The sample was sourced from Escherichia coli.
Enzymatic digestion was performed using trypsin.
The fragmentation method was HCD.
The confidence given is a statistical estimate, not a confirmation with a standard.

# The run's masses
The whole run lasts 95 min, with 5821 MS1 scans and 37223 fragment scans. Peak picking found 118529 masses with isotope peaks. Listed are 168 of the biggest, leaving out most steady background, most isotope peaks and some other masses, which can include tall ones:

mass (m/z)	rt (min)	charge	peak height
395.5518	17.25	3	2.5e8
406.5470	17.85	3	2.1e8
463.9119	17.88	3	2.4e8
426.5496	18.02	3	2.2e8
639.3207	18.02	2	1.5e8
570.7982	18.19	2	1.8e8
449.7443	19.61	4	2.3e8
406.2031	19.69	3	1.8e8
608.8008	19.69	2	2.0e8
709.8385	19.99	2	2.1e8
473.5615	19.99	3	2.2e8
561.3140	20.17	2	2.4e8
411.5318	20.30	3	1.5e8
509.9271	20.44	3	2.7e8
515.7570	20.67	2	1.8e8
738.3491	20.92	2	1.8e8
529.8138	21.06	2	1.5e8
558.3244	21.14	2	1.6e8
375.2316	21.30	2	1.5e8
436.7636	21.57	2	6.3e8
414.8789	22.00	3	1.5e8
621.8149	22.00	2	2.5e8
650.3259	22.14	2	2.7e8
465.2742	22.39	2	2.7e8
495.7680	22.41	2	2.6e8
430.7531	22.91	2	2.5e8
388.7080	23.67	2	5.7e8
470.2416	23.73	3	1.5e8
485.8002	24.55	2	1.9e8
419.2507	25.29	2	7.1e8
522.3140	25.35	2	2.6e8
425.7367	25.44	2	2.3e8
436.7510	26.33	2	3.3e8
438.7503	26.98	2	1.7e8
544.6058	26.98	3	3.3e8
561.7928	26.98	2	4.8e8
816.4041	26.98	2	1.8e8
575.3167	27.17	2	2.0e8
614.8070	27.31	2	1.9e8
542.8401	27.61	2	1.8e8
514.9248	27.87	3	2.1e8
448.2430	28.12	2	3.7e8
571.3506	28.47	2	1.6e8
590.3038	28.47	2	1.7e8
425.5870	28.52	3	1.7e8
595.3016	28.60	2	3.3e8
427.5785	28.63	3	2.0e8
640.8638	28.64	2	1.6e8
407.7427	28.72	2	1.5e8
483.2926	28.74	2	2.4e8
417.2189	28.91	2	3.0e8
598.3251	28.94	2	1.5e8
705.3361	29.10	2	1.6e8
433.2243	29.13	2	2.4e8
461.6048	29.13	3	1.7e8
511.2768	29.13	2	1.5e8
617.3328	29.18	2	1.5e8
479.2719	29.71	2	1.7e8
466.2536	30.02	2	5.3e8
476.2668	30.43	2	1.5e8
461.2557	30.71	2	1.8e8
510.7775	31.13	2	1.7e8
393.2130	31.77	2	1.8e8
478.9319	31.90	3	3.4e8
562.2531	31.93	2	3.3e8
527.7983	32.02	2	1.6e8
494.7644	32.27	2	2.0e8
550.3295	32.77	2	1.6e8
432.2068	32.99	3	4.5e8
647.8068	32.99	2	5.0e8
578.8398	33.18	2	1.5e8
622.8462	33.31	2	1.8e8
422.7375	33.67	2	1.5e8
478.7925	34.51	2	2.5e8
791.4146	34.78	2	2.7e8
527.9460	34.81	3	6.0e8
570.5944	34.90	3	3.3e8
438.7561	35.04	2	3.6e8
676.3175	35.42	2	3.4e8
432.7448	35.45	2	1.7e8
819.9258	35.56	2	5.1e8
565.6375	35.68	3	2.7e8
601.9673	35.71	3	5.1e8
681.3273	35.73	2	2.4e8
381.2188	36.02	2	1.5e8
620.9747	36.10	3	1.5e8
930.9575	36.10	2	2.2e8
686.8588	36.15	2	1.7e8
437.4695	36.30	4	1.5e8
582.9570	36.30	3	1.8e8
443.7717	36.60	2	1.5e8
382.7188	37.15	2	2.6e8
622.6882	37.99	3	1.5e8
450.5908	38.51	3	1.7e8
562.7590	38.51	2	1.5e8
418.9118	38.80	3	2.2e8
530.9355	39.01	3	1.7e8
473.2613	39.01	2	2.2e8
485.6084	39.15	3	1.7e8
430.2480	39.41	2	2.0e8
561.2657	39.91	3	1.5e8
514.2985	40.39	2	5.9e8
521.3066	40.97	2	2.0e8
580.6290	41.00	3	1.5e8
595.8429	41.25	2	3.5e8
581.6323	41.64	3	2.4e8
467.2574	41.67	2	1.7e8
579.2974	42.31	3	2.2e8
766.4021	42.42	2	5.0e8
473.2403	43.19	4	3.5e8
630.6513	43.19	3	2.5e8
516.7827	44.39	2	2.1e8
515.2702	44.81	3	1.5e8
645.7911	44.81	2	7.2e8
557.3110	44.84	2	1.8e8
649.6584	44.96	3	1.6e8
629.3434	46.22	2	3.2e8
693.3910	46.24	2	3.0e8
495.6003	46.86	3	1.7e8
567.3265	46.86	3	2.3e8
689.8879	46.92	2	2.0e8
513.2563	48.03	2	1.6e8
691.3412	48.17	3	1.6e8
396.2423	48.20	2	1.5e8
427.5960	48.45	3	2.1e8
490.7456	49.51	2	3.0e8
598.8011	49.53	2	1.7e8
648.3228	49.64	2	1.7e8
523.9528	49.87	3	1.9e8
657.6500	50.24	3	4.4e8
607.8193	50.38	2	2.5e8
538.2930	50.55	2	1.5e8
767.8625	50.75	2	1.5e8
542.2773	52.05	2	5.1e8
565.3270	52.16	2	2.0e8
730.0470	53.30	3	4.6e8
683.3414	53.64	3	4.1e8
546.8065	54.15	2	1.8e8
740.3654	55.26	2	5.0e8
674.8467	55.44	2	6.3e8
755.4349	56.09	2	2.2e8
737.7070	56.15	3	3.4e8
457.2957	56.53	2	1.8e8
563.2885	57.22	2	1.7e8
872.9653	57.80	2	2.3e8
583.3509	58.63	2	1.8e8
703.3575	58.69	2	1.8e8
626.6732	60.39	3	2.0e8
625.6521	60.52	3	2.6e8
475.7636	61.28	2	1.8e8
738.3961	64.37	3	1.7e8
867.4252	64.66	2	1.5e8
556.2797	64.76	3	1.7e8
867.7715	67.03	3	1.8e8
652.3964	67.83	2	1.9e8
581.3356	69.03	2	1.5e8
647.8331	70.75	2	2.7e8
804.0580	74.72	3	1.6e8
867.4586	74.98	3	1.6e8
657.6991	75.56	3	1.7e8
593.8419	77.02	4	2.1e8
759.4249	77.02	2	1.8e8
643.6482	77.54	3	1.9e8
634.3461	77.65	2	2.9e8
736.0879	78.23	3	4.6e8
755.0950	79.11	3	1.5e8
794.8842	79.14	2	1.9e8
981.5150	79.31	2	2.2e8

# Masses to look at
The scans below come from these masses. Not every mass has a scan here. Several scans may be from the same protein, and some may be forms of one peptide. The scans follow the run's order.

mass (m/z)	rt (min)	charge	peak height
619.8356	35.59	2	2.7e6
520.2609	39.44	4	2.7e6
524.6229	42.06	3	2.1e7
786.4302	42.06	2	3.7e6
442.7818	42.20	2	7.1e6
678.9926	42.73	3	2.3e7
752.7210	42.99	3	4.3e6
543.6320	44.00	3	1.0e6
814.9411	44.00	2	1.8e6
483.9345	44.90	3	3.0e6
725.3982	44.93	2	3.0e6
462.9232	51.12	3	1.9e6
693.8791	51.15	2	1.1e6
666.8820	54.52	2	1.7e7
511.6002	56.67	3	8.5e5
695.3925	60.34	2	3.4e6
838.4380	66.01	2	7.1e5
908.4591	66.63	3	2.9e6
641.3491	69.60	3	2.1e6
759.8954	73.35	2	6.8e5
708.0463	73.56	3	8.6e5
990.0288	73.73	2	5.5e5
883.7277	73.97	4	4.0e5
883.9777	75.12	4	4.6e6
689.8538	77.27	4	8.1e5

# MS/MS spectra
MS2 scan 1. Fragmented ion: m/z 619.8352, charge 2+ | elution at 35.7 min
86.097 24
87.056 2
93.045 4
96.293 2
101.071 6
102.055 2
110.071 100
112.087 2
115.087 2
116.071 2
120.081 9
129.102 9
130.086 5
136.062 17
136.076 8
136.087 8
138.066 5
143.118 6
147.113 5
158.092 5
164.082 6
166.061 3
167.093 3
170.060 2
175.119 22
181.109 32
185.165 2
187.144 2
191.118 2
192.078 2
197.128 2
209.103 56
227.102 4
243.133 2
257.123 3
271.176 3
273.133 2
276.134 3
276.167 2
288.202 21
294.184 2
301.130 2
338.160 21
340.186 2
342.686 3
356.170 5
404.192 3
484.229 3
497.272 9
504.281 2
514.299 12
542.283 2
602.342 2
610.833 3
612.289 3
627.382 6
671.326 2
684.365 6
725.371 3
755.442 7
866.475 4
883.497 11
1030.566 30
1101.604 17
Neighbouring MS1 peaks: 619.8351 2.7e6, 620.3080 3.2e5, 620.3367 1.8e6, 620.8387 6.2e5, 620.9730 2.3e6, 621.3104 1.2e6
Ion assignments: 175.119 = y1; 288.202 = y2; 514.299 = y4; 627.382 = y5; 755.442 = y6; 883.497 = y7; 1030.566 = y8; 1101.604 = y9; 209.103 = b2; 356.170 = b3; 484.229 = b4; 612.289 = b5; 725.371 = b6; 158.092 = y1-NH3; 271.176 = y2-NH3; 497.272 = y4-NH3; 866.475 = y7-NH3; 338.160 = b3-H2O; 181.109 = a2; 610.833 = p-H2O(2+); 227.102 = internal PE; 243.133 = internal EL; 257.123 = internal QQ; 276.134 = internal FQ; 340.186 = internal LPE; 404.192 = internal FQQ; 86.097 = imm(L/I); 101.071 = imm(Q); 102.055 = imm(E); 110.071 = imm(H); 112.087 = imm(R-NH3); 120.081 = imm(F)
Match: HAFQQLPELR
Match probability: 99%
Protein: DNA mismatch repair protein MutS (mutS, Q9S6P8)

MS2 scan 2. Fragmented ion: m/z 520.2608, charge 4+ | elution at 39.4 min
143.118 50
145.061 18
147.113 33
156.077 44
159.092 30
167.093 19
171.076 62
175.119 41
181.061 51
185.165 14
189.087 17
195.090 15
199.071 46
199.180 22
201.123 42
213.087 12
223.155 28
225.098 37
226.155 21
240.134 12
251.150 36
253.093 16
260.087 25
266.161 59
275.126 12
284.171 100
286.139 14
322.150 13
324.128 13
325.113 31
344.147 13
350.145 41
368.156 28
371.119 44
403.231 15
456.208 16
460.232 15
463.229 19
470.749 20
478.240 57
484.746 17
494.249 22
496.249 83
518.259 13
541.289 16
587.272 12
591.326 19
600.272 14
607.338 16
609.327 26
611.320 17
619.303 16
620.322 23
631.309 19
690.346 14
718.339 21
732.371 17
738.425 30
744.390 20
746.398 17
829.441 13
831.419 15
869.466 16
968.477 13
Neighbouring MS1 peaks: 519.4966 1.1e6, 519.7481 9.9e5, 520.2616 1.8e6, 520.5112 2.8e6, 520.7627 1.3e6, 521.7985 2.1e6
Ion assignments: 147.113 = y1; 284.171 = y2; 496.249 = y4; 609.327 = y5; 746.398 = y6; 620.322 = y10(2+); 732.371 = y12(2+); 266.161 = y2-H2O; 478.240 = y4-H2O; 591.326 = y5-H2O; 611.320 = y10-H2O(2+); 199.071 = b2-H2O; 371.119 = b4-H2O; 831.419 = b15-H2O(2+); 189.087 = a2; 260.087 = internal SGD; 286.139 = internal GDI; 350.145 = internal PDH; 463.229 = internal HLPD; 494.249 = internal HGWL; 159.092 = imm(W)
Match: ESGDILSHHGWLHLPDHK
Match probability: 90%
Protein: Selenocysteine-specific elongation factor (selB, A0A9Q7EDD4)

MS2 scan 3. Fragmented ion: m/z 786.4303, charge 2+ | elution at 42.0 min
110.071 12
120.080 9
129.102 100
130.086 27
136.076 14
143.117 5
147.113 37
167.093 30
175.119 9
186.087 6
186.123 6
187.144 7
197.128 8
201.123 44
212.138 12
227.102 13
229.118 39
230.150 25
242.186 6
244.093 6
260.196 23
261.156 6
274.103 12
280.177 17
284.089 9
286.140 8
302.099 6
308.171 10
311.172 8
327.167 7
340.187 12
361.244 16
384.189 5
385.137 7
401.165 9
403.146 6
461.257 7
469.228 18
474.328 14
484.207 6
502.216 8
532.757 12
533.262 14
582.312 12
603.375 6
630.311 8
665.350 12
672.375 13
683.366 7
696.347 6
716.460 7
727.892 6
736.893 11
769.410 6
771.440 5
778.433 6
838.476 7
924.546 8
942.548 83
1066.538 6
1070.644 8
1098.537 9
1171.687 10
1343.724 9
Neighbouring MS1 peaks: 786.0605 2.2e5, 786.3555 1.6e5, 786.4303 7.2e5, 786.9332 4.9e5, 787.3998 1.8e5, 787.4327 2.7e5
Ion assignments: 147.113 = y1; 260.196 = y2; 361.244 = y3; 474.328 = y4; 603.375 = y5; 716.460 = y6; 942.548 = y8; 1070.644 = y9; 1171.687 = y10; 672.375 = y12(2+); 736.893 = y13(2+); 229.118 = b2; 286.140 = b3; 401.165 = b4; 502.216 = b5; 630.311 = b6; 1098.537 = b10; 129.102 = y1-H2O; 130.086 = y1-NH3; 242.186 = y2-H2O; 924.546 = y8-H2O; 727.892 = y13-H2O(2+); 484.207 = b5-H2O; 201.123 = a2; 212.138 = internal TK-H2O; 227.102 = internal PE; 230.150 = internal TK; 274.103 = internal GDT; 284.089 = internal EGD-H2O; 302.099 = internal EGD; 340.187 = internal PEL; 403.146 = internal EGDT; 469.228 = internal PELE; 582.312 = internal PELEL
Match: VEGDTKPELELTLK
Match probability: 99%
Protein: Small ribosomal subunit protein uS8 (rpsH, P0A7W9)

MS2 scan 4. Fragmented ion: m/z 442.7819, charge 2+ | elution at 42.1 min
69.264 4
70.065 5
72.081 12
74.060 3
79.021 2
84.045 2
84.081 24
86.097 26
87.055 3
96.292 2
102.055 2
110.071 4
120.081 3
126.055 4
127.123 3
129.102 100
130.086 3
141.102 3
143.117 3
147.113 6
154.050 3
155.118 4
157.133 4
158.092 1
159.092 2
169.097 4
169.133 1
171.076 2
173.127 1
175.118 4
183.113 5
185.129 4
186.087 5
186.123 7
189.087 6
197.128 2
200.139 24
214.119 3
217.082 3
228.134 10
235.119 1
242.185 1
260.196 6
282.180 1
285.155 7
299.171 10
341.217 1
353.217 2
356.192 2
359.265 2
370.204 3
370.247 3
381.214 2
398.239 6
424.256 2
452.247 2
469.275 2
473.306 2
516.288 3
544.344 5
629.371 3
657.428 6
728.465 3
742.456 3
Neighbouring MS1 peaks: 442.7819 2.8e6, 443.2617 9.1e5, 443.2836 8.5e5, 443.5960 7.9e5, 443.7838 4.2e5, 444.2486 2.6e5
Ion assignments: 147.113 = y1; 260.196 = y2; 359.265 = y3; 473.306 = y4; 544.344 = y5; 657.428 = y6; 728.465 = y7; 228.134 = b2; 341.217 = b3; 130.086 = y1-NH3; 242.185 = y2-H2O; 129.102 = a1; 200.139 = a2; 157.133 = internal AI-CO; 158.092 = internal AN-CO; 185.129 = internal AI; 186.087 = internal AN; 186.123 = internal NV-CO; 214.119 = internal NV; 285.155 = internal ANV; 299.171 = internal IAN; 398.239 = internal IANV; 72.081 = imm(V); 84.081 = imm(K-NH3); 86.097 = imm(L/I); 87.055 = imm(N)
Match: [Carbamidomethyl]-VAIANVLK
Match probability: 75%
Protein: Small ribosomal subunit protein uS8 (rpsH, P0A7W9), if the peptide is right

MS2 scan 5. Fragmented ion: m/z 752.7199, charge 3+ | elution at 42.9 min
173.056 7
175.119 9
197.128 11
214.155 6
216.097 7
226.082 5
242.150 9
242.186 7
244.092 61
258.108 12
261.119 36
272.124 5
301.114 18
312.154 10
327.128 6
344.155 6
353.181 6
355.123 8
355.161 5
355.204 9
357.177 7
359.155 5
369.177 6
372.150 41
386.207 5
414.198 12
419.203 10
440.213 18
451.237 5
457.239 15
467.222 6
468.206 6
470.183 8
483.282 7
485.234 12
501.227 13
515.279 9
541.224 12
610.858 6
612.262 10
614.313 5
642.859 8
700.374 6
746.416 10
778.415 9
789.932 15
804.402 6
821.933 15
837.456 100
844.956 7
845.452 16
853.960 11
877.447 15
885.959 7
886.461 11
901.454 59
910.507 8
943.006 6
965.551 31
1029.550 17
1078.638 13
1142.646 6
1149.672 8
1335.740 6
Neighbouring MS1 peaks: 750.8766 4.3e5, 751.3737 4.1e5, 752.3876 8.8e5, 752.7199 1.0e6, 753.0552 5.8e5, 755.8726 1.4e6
Ion assignments: none
Match: no peptide assigned

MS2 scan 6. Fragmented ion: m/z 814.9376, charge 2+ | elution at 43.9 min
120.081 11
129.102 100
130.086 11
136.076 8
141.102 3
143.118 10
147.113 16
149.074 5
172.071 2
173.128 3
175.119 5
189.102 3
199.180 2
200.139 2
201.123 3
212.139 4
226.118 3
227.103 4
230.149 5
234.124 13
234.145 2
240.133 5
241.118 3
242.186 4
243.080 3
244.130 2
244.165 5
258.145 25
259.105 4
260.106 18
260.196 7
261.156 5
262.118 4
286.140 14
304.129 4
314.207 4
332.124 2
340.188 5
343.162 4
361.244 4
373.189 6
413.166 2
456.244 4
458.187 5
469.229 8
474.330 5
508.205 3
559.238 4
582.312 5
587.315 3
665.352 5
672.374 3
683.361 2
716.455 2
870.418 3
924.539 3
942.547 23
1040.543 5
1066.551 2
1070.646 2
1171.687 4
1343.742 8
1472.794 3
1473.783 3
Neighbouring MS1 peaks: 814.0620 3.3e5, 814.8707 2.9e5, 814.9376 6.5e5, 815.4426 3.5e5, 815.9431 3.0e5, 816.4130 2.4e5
Against scan 3, the neutral mass is about 57.01 Da heavier. Recurring here: that scan's y2, y3, y4, y6, y8, y9, y10 and y12(2+). Shifted by that mass: scan 3's b2 to 286.140, b3 to 343.162, b4 to 458.187, b5 to 559.238.
Ion assignments: 147.113 = y1; 260.196 = y2; 361.244 = y3; 474.330 = y4; 716.455 = y6; 942.547 = y8; 1070.646 = y9; 1171.687 = y10; 1343.742 = y12; 672.374 = y12(2+); 1472.794 = y13; 286.140 = b2; 343.162 = b3; 458.187 = b4; 559.238 = b5; 130.086 = y1-NH3; 242.186 = y2-H2O; 924.539 = y8-H2O; 129.102 = a1; 258.145 = a2; 212.139 = internal TK-H2O; 227.103 = internal PE; 230.149 = internal TK; 340.188 = internal PEL; 456.244 = internal TKPE; 469.229 = internal PELE; 582.312 = internal PELEL; 683.361 = internal PELELT
Match: [Carbamidomethyl]-VEGDTKPELELTLK
Match probability: 90%
Protein: Small ribosomal subunit protein uS8 (rpsH, P0A7W9)

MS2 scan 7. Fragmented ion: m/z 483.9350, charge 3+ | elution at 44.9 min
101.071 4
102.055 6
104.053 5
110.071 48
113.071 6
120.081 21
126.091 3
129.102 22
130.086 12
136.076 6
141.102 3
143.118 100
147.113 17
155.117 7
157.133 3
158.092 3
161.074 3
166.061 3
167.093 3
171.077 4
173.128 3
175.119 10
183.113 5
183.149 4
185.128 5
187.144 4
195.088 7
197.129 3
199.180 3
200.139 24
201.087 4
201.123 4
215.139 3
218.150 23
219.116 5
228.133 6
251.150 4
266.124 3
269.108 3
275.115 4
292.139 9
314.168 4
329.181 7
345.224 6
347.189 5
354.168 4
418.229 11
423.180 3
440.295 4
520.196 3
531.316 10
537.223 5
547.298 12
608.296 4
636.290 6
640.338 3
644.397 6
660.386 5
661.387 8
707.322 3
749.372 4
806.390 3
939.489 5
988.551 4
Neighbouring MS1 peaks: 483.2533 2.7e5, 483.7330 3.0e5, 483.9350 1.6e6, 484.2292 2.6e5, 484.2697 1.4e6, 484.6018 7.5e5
Ion assignments: 147.113 = y1; 218.150 = y2; 347.189 = y3; 418.229 = y4; 531.316 = y5; 644.397 = y6; 988.551 = y9; 640.338 = y12(2+); 707.322 = b6; 354.168 = b6(2+); 806.390 = b7; 129.102 = y1-H2O; 130.086 = y1-NH3; 200.139 = y2-H2O; 201.123 = y2-NH3; 329.181 = y3-H2O; 143.118 = a1; 157.133 = internal LA-CO; 167.093 = internal GH-CO; 185.128 = internal LA; 195.088 = internal GH; 201.087 = internal AE; 269.108 = internal HM; 292.139 = internal PGH; 314.168 = internal LAE; 423.180 = internal PGHM; 537.223 = internal PGHMN; 636.290 = internal PGHMNV; 102.055 = imm(E); 104.053 = imm(M); 110.071 = imm(H)
Match: [Carbamidomethyl]-LPGHMNVLLAEAK
Match probability: 85%
Protein: NAD(P) transhydrogenase subunit beta (pntB, P0AB69)

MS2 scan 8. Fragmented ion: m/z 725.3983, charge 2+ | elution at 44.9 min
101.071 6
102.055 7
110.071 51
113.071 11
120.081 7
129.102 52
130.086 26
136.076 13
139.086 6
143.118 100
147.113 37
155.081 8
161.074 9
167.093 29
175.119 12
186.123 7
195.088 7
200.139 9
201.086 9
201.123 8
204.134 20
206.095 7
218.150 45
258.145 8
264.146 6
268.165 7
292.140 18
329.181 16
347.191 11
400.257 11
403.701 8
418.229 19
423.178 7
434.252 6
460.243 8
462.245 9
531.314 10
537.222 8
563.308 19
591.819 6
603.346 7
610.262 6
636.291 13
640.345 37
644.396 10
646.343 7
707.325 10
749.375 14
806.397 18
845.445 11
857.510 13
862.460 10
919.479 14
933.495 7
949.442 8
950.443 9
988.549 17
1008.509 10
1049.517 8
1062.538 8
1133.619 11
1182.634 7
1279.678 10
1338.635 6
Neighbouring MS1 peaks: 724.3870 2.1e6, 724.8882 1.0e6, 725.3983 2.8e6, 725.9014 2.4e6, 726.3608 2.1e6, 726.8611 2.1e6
The same neutral mass as scan 7, in a different charge state and at about the same time. Recurring here: scan 7's y1, y2, y3, y4, y5, y6, y9 and y12(2+).
Ion assignments: 147.113 = y1; 218.150 = y2; 347.191 = y3; 418.229 = y4; 531.314 = y5; 644.396 = y6; 857.510 = y8; 988.549 = y9; 563.308 = y10(2+); 1182.634 = y11; 591.819 = y11(2+); 1279.678 = y12; 640.345 = y12(2+); 268.165 = b2; 462.245 = b4; 707.325 = b6; 806.397 = b7; 403.701 = b7(2+); 919.479 = b8; 460.243 = b8(2+); 129.102 = y1-H2O; 130.086 = y1-NH3; 200.139 = y2-H2O; 201.123 = y2-NH3; 329.181 = y3-H2O; 143.118 = a1; 434.252 = a4; 155.081 = internal PG; 167.093 = internal GH-CO; 195.088 = internal GH; 201.086 = internal AE; 292.140 = internal PGH; 423.178 = internal PGHM; 537.222 = internal PGHMN; 636.291 = internal PGHMNV; 102.055 = imm(E); 110.071 = imm(H)
Match: [Carbamidomethyl]-LPGHMNVLLAEAK
Match probability: 85%
Protein: NAD(P) transhydrogenase subunit beta (pntB, P0AB69)

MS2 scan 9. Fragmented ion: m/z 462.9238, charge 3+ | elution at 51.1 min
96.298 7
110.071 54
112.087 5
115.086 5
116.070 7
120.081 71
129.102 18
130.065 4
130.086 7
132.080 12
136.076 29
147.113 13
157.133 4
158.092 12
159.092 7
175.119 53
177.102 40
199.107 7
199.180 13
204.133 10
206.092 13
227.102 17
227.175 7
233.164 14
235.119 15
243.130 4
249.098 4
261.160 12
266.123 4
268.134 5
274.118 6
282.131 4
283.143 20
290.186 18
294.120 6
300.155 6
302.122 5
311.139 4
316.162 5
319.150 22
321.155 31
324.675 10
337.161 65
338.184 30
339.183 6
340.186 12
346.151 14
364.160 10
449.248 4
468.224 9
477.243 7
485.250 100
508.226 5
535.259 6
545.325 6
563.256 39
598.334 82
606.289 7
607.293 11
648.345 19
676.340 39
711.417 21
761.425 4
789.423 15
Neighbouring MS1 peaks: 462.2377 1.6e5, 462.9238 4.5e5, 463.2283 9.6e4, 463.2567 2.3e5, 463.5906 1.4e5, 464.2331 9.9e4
Ion assignments: 175.119 = y1; 338.184 = y2; 485.250 = y3; 243.130 = y3(2+); 598.334 = y4; 711.417 = y5; 337.161 = b3; 563.256 = b5; 282.131 = b5(2+); 676.340 = b6; 789.423 = b7; 158.092 = y1-NH3; 321.155 = y2-NH3; 468.224 = y3-NH3; 319.150 = b3-H2O; 535.259 = a5; 648.345 = a6; 761.425 = a7; 199.107 = internal PE-CO; 199.180 = internal IL-CO; 227.102 = internal PE; 227.175 = internal IL; 233.164 = internal LF-CO; 235.119 = internal HP; 261.160 = internal LF; 266.123 = internal QH; 283.143 = internal FY-CO; 311.139 = internal FY; 340.186 = internal PEI; 346.151 = internal HPE-H2O; 364.160 = internal HPE; 477.243 = internal HPEI; 110.071 = imm(H); 112.087 = imm(R-NH3); 120.081 = imm(F); 136.076 = imm(Y)
Match: AQHPEILLFYR
Match probability: 99%
Protein: DNA mismatch repair protein MutS (mutS, Q9S6P8)

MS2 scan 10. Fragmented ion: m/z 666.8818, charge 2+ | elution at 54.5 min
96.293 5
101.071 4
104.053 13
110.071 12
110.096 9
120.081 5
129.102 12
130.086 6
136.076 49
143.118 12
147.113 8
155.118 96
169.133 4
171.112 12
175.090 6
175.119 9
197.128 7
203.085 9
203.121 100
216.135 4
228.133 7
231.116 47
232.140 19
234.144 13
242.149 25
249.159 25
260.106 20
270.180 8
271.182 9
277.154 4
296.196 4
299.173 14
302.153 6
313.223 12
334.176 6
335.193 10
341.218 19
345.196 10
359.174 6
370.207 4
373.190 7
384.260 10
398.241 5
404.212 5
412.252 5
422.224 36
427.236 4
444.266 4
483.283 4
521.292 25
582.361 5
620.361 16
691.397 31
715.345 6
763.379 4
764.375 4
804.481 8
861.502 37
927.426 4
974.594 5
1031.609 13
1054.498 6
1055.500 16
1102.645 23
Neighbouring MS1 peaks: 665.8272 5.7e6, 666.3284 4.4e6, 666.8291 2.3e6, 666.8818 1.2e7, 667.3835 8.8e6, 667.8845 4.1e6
Ion assignments: 147.113 = y1; 234.144 = y2; 335.193 = y3; 422.224 = y4; 521.292 = y5; 620.361 = y6; 691.397 = y7; 804.481 = y8; 861.502 = y9; 974.594 = y10; 1031.609 = y11; 1102.645 = y12; 231.116 = b2; 302.153 = b3; 359.174 = b4; 129.102 = y1-H2O; 130.086 = y1-NH3; 216.135 = y2-H2O; 404.212 = y4-H2O; 203.121 = a2; 143.118 = internal GL-CO; 171.112 = internal GL; 175.090 = internal MA-CO; 203.085 = internal MA; 228.133 = internal GLG; 242.149 = internal AGL; 260.106 = internal MAG; 270.180 = internal AVV; 299.173 = internal AGLG; 341.218 = internal GLGI; 373.190 = internal MAGL; 104.053 = imm(M)
Match: VMAGLGIAVVSTSK
Match probability: 99%
Protein: Small ribosomal subunit protein uS8 (rpsH, P0A7W9)

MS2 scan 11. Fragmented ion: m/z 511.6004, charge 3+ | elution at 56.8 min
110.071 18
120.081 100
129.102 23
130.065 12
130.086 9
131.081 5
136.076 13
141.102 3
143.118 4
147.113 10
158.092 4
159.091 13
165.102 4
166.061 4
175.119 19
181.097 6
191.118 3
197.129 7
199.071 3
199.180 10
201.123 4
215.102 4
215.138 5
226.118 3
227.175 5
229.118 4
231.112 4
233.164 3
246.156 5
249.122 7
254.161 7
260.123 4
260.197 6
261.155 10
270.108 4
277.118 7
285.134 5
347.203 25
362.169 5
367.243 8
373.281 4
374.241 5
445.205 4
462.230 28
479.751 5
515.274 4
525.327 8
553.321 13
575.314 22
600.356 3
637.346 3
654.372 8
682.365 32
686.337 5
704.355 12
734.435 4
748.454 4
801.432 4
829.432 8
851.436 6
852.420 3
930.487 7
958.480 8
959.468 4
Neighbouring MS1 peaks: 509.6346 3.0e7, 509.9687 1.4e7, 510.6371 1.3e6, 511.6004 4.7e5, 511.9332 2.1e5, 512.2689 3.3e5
Ion assignments: 175.119 = y1; 246.156 = y2; 347.203 = y3; 462.230 = y4; 575.314 = y5; 704.355 = y6; 254.161 = b2; 367.243 = b3; 553.321 = b4; 682.365 = b5; 829.432 = b6; 958.480 = b7; 158.092 = y1-NH3; 165.102 = y3-H2O(2+); 445.205 = y4-NH3; 525.327 = a4; 654.372 = a5; 930.487 = a7; 201.123 = internal ID-CO; 229.118 = internal ID; 249.122 = internal EF-CO; 277.118 = internal EF; 120.081 = imm(F); 159.091 = imm(W)
Match: RPLWEFEIDTAR
Match probability: 99%
Protein: DNA mismatch repair protein MutS (mutS, Q9S6P8)

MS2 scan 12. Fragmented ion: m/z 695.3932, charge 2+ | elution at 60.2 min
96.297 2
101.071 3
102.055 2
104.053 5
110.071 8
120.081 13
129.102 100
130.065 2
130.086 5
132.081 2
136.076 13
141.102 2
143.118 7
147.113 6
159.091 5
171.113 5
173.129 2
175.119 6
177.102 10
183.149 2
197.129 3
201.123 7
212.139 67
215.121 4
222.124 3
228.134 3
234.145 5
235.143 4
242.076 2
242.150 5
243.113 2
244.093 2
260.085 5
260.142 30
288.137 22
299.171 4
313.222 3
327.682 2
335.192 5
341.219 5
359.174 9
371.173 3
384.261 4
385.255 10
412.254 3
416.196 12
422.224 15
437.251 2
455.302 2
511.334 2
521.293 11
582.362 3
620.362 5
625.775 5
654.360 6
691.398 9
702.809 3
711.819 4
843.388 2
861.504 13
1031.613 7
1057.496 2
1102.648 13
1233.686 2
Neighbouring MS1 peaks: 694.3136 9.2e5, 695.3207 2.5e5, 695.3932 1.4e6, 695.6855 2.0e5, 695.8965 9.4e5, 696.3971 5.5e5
Relative to scan 10, this peptide measures about 57.02 Da heavier. The peaks in common include scan 10's y3, y4, y5, y6, y7, y9, y11 and y12. Shifted by that mass: that scan's b2 to 288.137, b3 to 359.174, b4 to 416.196.
Ion assignments: 147.113 = y1; 234.145 = y2; 335.192 = y3; 422.224 = y4; 521.293 = y5; 620.362 = y6; 691.398 = y7; 861.504 = y9; 1031.613 = y11; 1102.648 = y12; 1233.686 = y13; 288.137 = b2; 359.174 = b3; 416.196 = b4; 130.086 = y1-NH3; 129.102 = a1; 260.142 = a2; 143.118 = internal GL-CO; 171.113 = internal GL; 228.134 = internal GLG; 242.150 = internal AGL; 299.171 = internal AGLG; 341.219 = internal GLGI; 104.053 = imm(M)
Match: [Carbamidomethyl]-VMAGLGIAVVSTSK
Match probability: 85%
Protein: Small ribosomal subunit protein uS8 (rpsH, P0A7W9)

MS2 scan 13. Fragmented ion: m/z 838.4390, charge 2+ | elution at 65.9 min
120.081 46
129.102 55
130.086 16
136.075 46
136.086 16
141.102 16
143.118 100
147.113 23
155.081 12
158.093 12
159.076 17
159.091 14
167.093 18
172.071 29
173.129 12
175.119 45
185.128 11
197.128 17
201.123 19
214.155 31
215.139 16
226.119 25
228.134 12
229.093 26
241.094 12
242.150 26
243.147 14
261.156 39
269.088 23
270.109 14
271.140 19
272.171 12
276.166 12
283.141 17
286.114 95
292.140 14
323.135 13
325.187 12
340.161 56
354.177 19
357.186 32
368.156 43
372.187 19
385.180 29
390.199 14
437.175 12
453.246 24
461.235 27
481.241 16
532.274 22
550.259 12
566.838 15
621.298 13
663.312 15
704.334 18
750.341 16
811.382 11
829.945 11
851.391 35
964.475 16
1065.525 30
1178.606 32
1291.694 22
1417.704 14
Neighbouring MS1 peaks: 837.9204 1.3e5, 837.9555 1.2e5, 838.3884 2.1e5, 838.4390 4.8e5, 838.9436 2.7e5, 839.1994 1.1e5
Ion assignments: 147.113 = y1; 261.156 = y2; 390.199 = y3; 461.235 = y4; 532.274 = y5; 663.312 = y6; 750.341 = y7; 851.391 = y8; 964.475 = y9; 1065.525 = y10; 1178.606 = y11; 1291.694 = y12; 172.071 = b2; 229.093 = b3; 286.114 = b4; 385.180 = b5; 129.102 = y1-H2O; 130.086 = y1-NH3; 243.147 = y2-H2O; 372.187 = y3-H2O; 269.088 = b4-NH3; 368.156 = b5-NH3; 481.241 = b6-NH3; 357.186 = a5; 271.140 = internal GGGV
Match: NGGGVILTITSMAAENK
Match probability: 99%
Protein: 7alpha-hydroxysteroid dehydrogenase (hdhA, P0AET9)

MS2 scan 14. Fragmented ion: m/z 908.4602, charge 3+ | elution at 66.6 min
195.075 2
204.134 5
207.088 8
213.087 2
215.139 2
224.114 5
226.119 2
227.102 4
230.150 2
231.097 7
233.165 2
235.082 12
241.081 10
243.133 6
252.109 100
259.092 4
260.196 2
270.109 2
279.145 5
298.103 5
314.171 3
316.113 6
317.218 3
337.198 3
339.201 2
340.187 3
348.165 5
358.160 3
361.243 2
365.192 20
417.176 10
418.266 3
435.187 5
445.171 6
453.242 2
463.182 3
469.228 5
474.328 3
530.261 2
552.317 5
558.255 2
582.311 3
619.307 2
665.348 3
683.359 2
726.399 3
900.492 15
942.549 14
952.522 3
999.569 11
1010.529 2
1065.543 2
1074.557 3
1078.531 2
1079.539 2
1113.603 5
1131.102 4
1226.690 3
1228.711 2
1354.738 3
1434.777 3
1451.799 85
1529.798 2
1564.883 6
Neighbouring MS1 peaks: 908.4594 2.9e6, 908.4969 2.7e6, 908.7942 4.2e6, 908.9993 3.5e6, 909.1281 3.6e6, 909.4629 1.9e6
Relative to scan 6, this peptide measures about 1094.50 Da heavier. Recurring here: scan 6's y2, y3, y4 and y8.
Ion assignments: 260.196 = y2; 361.243 = y3; 474.328 = y4; 942.549 = y8; 1228.711 = y10; 1529.798 = y13; 952.522 = y16(2+); 1074.557 = y18(2+); 1131.102 = y19(2+); 259.092 = b2; 316.113 = b3; 463.182 = b4; 1065.543 = y18-H2O(2+); 241.081 = b2-H2O; 298.103 = b3-H2O; 445.171 = b4-H2O; 558.255 = b5-H2O; 231.097 = a2; 435.187 = a4
Match: EEGFIEDFKVEGDTK[Carbamidomethyl]PELELTLK
Match probability: 50%
Not ruled out: EEGFIEDFKVEGDTKPELE[Carbamidomethyl]LTLK, 5%; EEGFIEDFKVEGDTKPE[Carbamidomethyl]LELTLK, 5%
Protein: Small ribosomal subunit protein uS8 (rpsH, P0A7W9), if the peptide is right

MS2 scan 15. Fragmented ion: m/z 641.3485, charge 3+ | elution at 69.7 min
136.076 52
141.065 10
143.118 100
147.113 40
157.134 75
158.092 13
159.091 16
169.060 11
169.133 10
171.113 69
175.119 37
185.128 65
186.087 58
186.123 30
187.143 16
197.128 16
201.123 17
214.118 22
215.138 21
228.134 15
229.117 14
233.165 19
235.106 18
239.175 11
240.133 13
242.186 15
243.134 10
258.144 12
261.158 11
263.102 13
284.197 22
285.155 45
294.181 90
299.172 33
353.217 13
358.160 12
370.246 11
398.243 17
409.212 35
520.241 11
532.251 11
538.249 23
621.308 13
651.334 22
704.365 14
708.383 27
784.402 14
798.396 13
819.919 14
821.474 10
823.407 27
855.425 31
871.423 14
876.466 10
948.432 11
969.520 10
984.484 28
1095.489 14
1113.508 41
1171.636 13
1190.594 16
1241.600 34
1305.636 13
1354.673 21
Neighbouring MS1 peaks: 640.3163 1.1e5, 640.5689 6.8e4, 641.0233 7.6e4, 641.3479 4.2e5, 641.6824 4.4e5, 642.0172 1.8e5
Ion assignments: 147.113 = y1; 294.181 = y2; 409.212 = y3; 538.249 = y4; 651.334 = y5; 798.396 = y6; 855.425 = y7; 1113.508 = y9; 1241.600 = y10; 621.308 = y10(2+); 1354.673 = y11; 784.402 = y13(2+); 819.919 = y14(2+); 876.466 = y15(2+); 171.113 = b2; 284.197 = b3; 520.241 = y4-H2O; 1095.489 = y9-H2O; 143.118 = a2; 157.134 = internal AI-CO; 158.092 = internal AN-CO; 185.128 = internal AI; 186.087 = internal AN; 186.123 = internal NV-CO; 214.118 = internal NV; 215.138 = internal IE-CO; 233.165 = internal FI-CO; 235.106 = internal DF-CO; 240.133 = internal KE-H2O; 242.186 = internal LK; 243.134 = internal IE; 258.144 = internal KE; 261.158 = internal FI; 263.102 = internal DF; 285.155 = internal ANV; 299.172 = internal IAN; 358.160 = internal IED
Match: VAIANVLKEEGFIEDFK
Match probability: 99%
Protein: Small ribosomal subunit protein uS8 (rpsH, P0A7W9)

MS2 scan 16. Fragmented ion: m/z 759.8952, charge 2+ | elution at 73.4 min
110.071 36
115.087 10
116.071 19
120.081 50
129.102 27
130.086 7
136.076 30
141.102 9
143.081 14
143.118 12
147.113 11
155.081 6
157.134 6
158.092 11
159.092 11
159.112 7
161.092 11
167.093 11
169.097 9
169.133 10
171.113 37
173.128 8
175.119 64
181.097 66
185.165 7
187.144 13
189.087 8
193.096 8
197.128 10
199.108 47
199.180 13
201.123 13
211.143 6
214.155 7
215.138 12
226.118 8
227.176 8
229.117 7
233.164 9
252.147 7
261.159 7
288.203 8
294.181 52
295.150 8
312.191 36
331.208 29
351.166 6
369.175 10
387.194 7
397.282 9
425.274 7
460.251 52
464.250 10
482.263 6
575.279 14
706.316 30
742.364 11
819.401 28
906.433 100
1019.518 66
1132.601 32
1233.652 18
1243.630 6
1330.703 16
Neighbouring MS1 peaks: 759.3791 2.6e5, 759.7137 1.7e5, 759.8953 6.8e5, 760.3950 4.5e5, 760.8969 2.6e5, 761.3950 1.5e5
Ion assignments: 175.119 = y1; 331.208 = y3; 460.251 = y4; 575.279 = y5; 706.316 = y6; 819.401 = y7; 906.433 = y8; 1019.518 = y9; 1132.601 = y10; 1233.652 = y11; 1330.703 = y12; 189.087 = b2; 158.092 = y1-NH3; 369.175 = b4-H2O; 482.263 = b5-H2O; 161.092 = a2; 171.113 = internal TP-CO; 173.128 = internal LS-CO; 181.097 = internal TP-H2O; 187.144 = internal TL-CO; 197.128 = internal TL-H2O; 199.108 = internal TP; 199.180 = internal LL-CO; 201.123 = internal LS; 215.138 = internal TL; 227.176 = internal LL; 294.181 = internal PTL-H2O; 312.191 = internal PTL; 425.274 = internal PTLL
Match: STPTLLSLMDEGVR
Match probability: 99%
Protein: Uncharacterized sulfatase YdeN (ydeN, P77318)

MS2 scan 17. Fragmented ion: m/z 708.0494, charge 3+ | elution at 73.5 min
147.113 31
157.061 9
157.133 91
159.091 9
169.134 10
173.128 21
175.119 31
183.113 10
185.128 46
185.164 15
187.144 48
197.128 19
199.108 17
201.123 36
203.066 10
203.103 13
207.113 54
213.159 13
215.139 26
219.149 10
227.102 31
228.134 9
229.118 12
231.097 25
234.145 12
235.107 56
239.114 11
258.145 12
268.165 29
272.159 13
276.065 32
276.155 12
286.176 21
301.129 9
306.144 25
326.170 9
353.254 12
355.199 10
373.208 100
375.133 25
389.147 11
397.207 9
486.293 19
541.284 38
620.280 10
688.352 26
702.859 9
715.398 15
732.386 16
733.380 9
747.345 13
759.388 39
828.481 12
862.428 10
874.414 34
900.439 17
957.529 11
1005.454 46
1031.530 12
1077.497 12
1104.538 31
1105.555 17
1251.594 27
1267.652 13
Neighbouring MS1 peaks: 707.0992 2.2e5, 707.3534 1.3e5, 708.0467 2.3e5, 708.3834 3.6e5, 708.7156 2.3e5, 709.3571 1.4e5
Ion assignments: 147.113 = y1; 276.155 = y2; 373.208 = y3; 486.293 = y4; 715.398 = y6; 828.481 = y7; 957.529 = y8; 1267.652 = y10; 702.859 = y11(2+); 185.128 = b2; 286.176 = b3; 258.145 = y2-H2O; 355.199 = y3-H2O; 268.165 = b3-H2O; 157.133 = a2
Match: ALTLFATHYFELTQLPEK
Match probability: 99%
Protein: DNA mismatch repair protein MutS (mutS, Q9S6P8)

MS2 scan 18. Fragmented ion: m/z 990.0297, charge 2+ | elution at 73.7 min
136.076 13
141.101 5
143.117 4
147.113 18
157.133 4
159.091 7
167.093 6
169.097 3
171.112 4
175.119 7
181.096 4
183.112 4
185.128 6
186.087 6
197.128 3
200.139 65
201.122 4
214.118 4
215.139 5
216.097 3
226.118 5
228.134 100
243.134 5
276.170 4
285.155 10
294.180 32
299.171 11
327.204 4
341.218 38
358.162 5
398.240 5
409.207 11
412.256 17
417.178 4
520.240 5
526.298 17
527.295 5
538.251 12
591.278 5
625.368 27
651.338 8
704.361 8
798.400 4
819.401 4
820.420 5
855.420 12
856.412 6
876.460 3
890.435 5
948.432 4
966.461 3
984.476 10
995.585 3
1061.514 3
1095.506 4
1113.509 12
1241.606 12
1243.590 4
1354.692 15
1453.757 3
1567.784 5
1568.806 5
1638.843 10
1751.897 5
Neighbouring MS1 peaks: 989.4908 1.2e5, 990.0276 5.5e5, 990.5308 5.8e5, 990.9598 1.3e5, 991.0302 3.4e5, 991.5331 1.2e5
Relative to scan 15, the neutral mass is about 57.02 Da heavier. Recurring here: that scan's y4, y5, y6, y7, y9, y10, y11 and y15(2+). Moved by the same mass: scan 15's b2 to 228.134, b3 to 341.218.
Ion assignments: 147.113 = y1; 294.180 = y2; 409.207 = y3; 538.251 = y4; 651.338 = y5; 798.400 = y6; 855.420 = y7; 984.476 = y8; 1113.509 = y9; 1241.606 = y10; 1354.692 = y11; 1453.757 = y12; 1567.784 = y13; 1638.843 = y14; 1751.897 = y15; 876.460 = y15(2+); 228.134 = b2; 341.218 = b3; 412.256 = b4; 526.298 = b5; 625.368 = b6; 995.585 = b9; 276.170 = y2-H2O; 520.240 = y4-H2O; 966.461 = y8-H2O; 1095.506 = y9-H2O; 200.139 = a2; 157.133 = internal AI-CO; 185.128 = internal AI; 186.087 = internal AN; 214.118 = internal NV; 215.139 = internal IE-CO; 243.134 = internal IE; 285.155 = internal ANV; 299.171 = internal IAN; 327.204 = internal NVL; 358.162 = internal IED; 398.240 = internal IANV
Match: [Carbamidomethyl]-VAIANVLKEEGFIEDFK
Match probability: 75%
Protein: Small ribosomal subunit protein uS8 (rpsH, P0A7W9), if the peptide is right

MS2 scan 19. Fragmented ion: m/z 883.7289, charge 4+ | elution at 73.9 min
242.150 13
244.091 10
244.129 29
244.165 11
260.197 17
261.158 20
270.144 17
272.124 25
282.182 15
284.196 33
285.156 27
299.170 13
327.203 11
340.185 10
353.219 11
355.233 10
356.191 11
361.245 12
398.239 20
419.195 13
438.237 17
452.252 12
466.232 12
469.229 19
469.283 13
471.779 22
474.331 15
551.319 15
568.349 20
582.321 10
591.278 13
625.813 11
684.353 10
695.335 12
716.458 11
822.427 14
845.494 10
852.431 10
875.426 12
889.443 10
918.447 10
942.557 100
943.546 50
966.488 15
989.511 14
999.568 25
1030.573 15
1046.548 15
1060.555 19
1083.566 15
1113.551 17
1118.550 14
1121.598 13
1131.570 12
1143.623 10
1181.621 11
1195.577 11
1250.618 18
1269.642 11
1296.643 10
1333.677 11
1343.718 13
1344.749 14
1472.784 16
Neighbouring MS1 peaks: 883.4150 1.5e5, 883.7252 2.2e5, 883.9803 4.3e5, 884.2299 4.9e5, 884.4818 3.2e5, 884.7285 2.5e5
Ion assignments: 260.197 = y2; 361.245 = y3; 474.331 = y4; 716.458 = y6; 845.494 = y7; 942.557 = y8; 471.779 = y8(2+); 1343.718 = y12; 1472.784 = y13; 1333.677 = y23(2+); 889.443 = y23(3+); 1083.566 = y28(3+); 284.196 = b3; 355.233 = b4; 469.283 = b5; 568.349 = b6; 1030.573 = b18(2+); 452.252 = b5-NH3; 551.319 = b6-NH3; 582.321 = b11-H2O(2+); 285.156 = internal ANV; 299.170 = internal IAN; 327.203 = internal NVL; 340.185 = internal PEL; 398.239 = internal IANV; 469.229 = internal PELE
Match: VAIANVLK[Carbamidomethyl]EEGFIEDFKVEGDTKPELELTLK
Match probability: 30%
Protein: Small ribosomal subunit protein uS8 (rpsH, P0A7W9), if the peptide is right

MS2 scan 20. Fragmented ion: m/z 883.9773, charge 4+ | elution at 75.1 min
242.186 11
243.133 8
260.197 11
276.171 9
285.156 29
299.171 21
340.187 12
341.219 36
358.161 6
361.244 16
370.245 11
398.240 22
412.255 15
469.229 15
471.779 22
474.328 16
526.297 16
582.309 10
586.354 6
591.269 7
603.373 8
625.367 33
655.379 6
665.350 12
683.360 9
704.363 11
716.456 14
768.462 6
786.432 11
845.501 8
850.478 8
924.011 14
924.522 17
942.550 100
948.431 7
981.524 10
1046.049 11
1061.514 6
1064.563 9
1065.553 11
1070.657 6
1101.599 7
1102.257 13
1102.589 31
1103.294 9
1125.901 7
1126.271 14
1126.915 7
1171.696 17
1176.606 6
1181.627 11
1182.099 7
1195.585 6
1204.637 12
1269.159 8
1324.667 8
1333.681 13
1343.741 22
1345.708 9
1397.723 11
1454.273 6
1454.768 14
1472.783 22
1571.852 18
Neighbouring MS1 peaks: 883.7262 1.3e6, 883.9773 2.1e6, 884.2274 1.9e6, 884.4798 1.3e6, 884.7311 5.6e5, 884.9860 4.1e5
Ion assignments: none
Match: unassigned

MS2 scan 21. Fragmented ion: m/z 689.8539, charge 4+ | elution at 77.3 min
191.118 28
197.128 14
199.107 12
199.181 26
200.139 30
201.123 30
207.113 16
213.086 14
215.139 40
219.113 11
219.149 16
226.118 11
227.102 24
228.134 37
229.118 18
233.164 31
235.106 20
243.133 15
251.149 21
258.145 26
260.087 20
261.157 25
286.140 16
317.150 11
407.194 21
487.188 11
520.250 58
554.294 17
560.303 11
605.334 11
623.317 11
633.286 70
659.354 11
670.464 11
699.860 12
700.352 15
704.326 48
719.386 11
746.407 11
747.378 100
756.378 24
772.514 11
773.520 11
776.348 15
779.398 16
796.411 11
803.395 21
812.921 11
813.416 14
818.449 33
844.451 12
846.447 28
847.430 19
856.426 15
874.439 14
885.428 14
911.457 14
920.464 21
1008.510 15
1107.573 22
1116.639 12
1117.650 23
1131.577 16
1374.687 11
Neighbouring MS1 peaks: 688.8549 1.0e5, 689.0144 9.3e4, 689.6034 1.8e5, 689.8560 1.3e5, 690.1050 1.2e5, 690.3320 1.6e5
Ion assignments: 407.194 = y3; 633.286 = y5; 317.150 = y5(2+); 704.326 = y6; 803.395 = y7; 1131.577 = y10; 520.250 = b4; 747.378 = b6; 846.447 = b7; 1374.687 = b11; 756.378 = b12(2+); 812.921 = b13(2+); 856.426 = b14(2+); 920.464 = b15(2+); 258.145 = y2-H2O; 847.430 = b14-H2O(2+); 911.457 = b15-H2O(2+); 719.386 = a6; 818.449 = a7; 487.188 = internal PEME; 813.416 = b13(2+) 13C
Match: RAYELNVFSFFHLSQLVAPEMEK isolated at M+1
Match probability: 99%
Protein: 7alpha-hydroxysteroid dehydrogenase (hdhA, P0AET9)

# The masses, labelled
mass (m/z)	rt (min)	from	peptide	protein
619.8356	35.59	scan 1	HAFQQLPELR	mutS
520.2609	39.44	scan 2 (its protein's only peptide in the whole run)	ESGDILSHHGWLHLPDHK	selB (rests on one peptide)
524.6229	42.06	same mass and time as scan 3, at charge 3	VEGDTKPELELTLK	rpsH
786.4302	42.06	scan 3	VEGDTKPELELTLK	rpsH
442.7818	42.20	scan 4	[Carbamidomethyl]-VAIANVLK (uncertain)	rpsH, if the peptide is right
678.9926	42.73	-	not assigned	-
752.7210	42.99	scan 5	not assigned	-
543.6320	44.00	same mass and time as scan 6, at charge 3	[Carbamidomethyl]-VEGDTKPELELTLK	rpsH
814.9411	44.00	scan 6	[Carbamidomethyl]-VEGDTKPELELTLK	rpsH
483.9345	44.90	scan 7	[Carbamidomethyl]-LPGHMNVLLAEAK	pntB
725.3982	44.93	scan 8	[Carbamidomethyl]-LPGHMNVLLAEAK	pntB
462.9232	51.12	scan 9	AQHPEILLFYR	mutS
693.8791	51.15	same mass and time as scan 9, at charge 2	AQHPEILLFYR	mutS
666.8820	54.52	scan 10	VMAGLGIAVVSTSK	rpsH
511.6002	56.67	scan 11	RPLWEFEIDTAR	mutS
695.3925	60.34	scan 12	[Carbamidomethyl]-VMAGLGIAVVSTSK	rpsH
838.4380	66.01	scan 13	NGGGVILTITSMAAENK	hdhA
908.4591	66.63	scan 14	EEGFIEDFKVEGDTK[Carbamidomethyl]PELELTLK (uncertain)	rpsH, if the peptide is right
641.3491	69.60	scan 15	VAIANVLKEEGFIEDFK	rpsH
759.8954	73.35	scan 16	STPTLLSLMDEGVR	ydeN
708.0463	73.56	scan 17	ALTLFATHYFELTQLPEK	mutS
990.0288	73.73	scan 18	[Carbamidomethyl]-VAIANVLKEEGFIEDFK (uncertain)	rpsH, if the peptide is right
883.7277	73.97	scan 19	VAIANVLK[Carbamidomethyl]EEGFIEDFKVEGDTKPELELTLK (only a guess)	rpsH, if the peptide is right
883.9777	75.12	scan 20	not assigned	-
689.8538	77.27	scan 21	RAYELNVFSFFHLSQLVAPEMEK isolated at M+1	hdhA

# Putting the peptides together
- Scans 1, 9, 11 and 17: 4 peptides of DNA mismatch repair protein MutS (mutS, Q9S6P8). These scans cover residues 22-32, 199-210, 370-379 and 721-738 of its 853 residues.
- Scans 3, 6, 10, 12 and 15: 3 peptides of Small ribosomal subunit protein uS8 (rpsH, P0A7W9). These scans cover residues 34-64 and 95-108 of its 130 residues. Scans 4, 14, 18 and 19 may belong here too.
- Scans 13 and 21: 2 peptides of 7alpha-hydroxysteroid dehydrogenase (hdhA, P0AET9). These scans cover residues 113-152 of its 255 residues.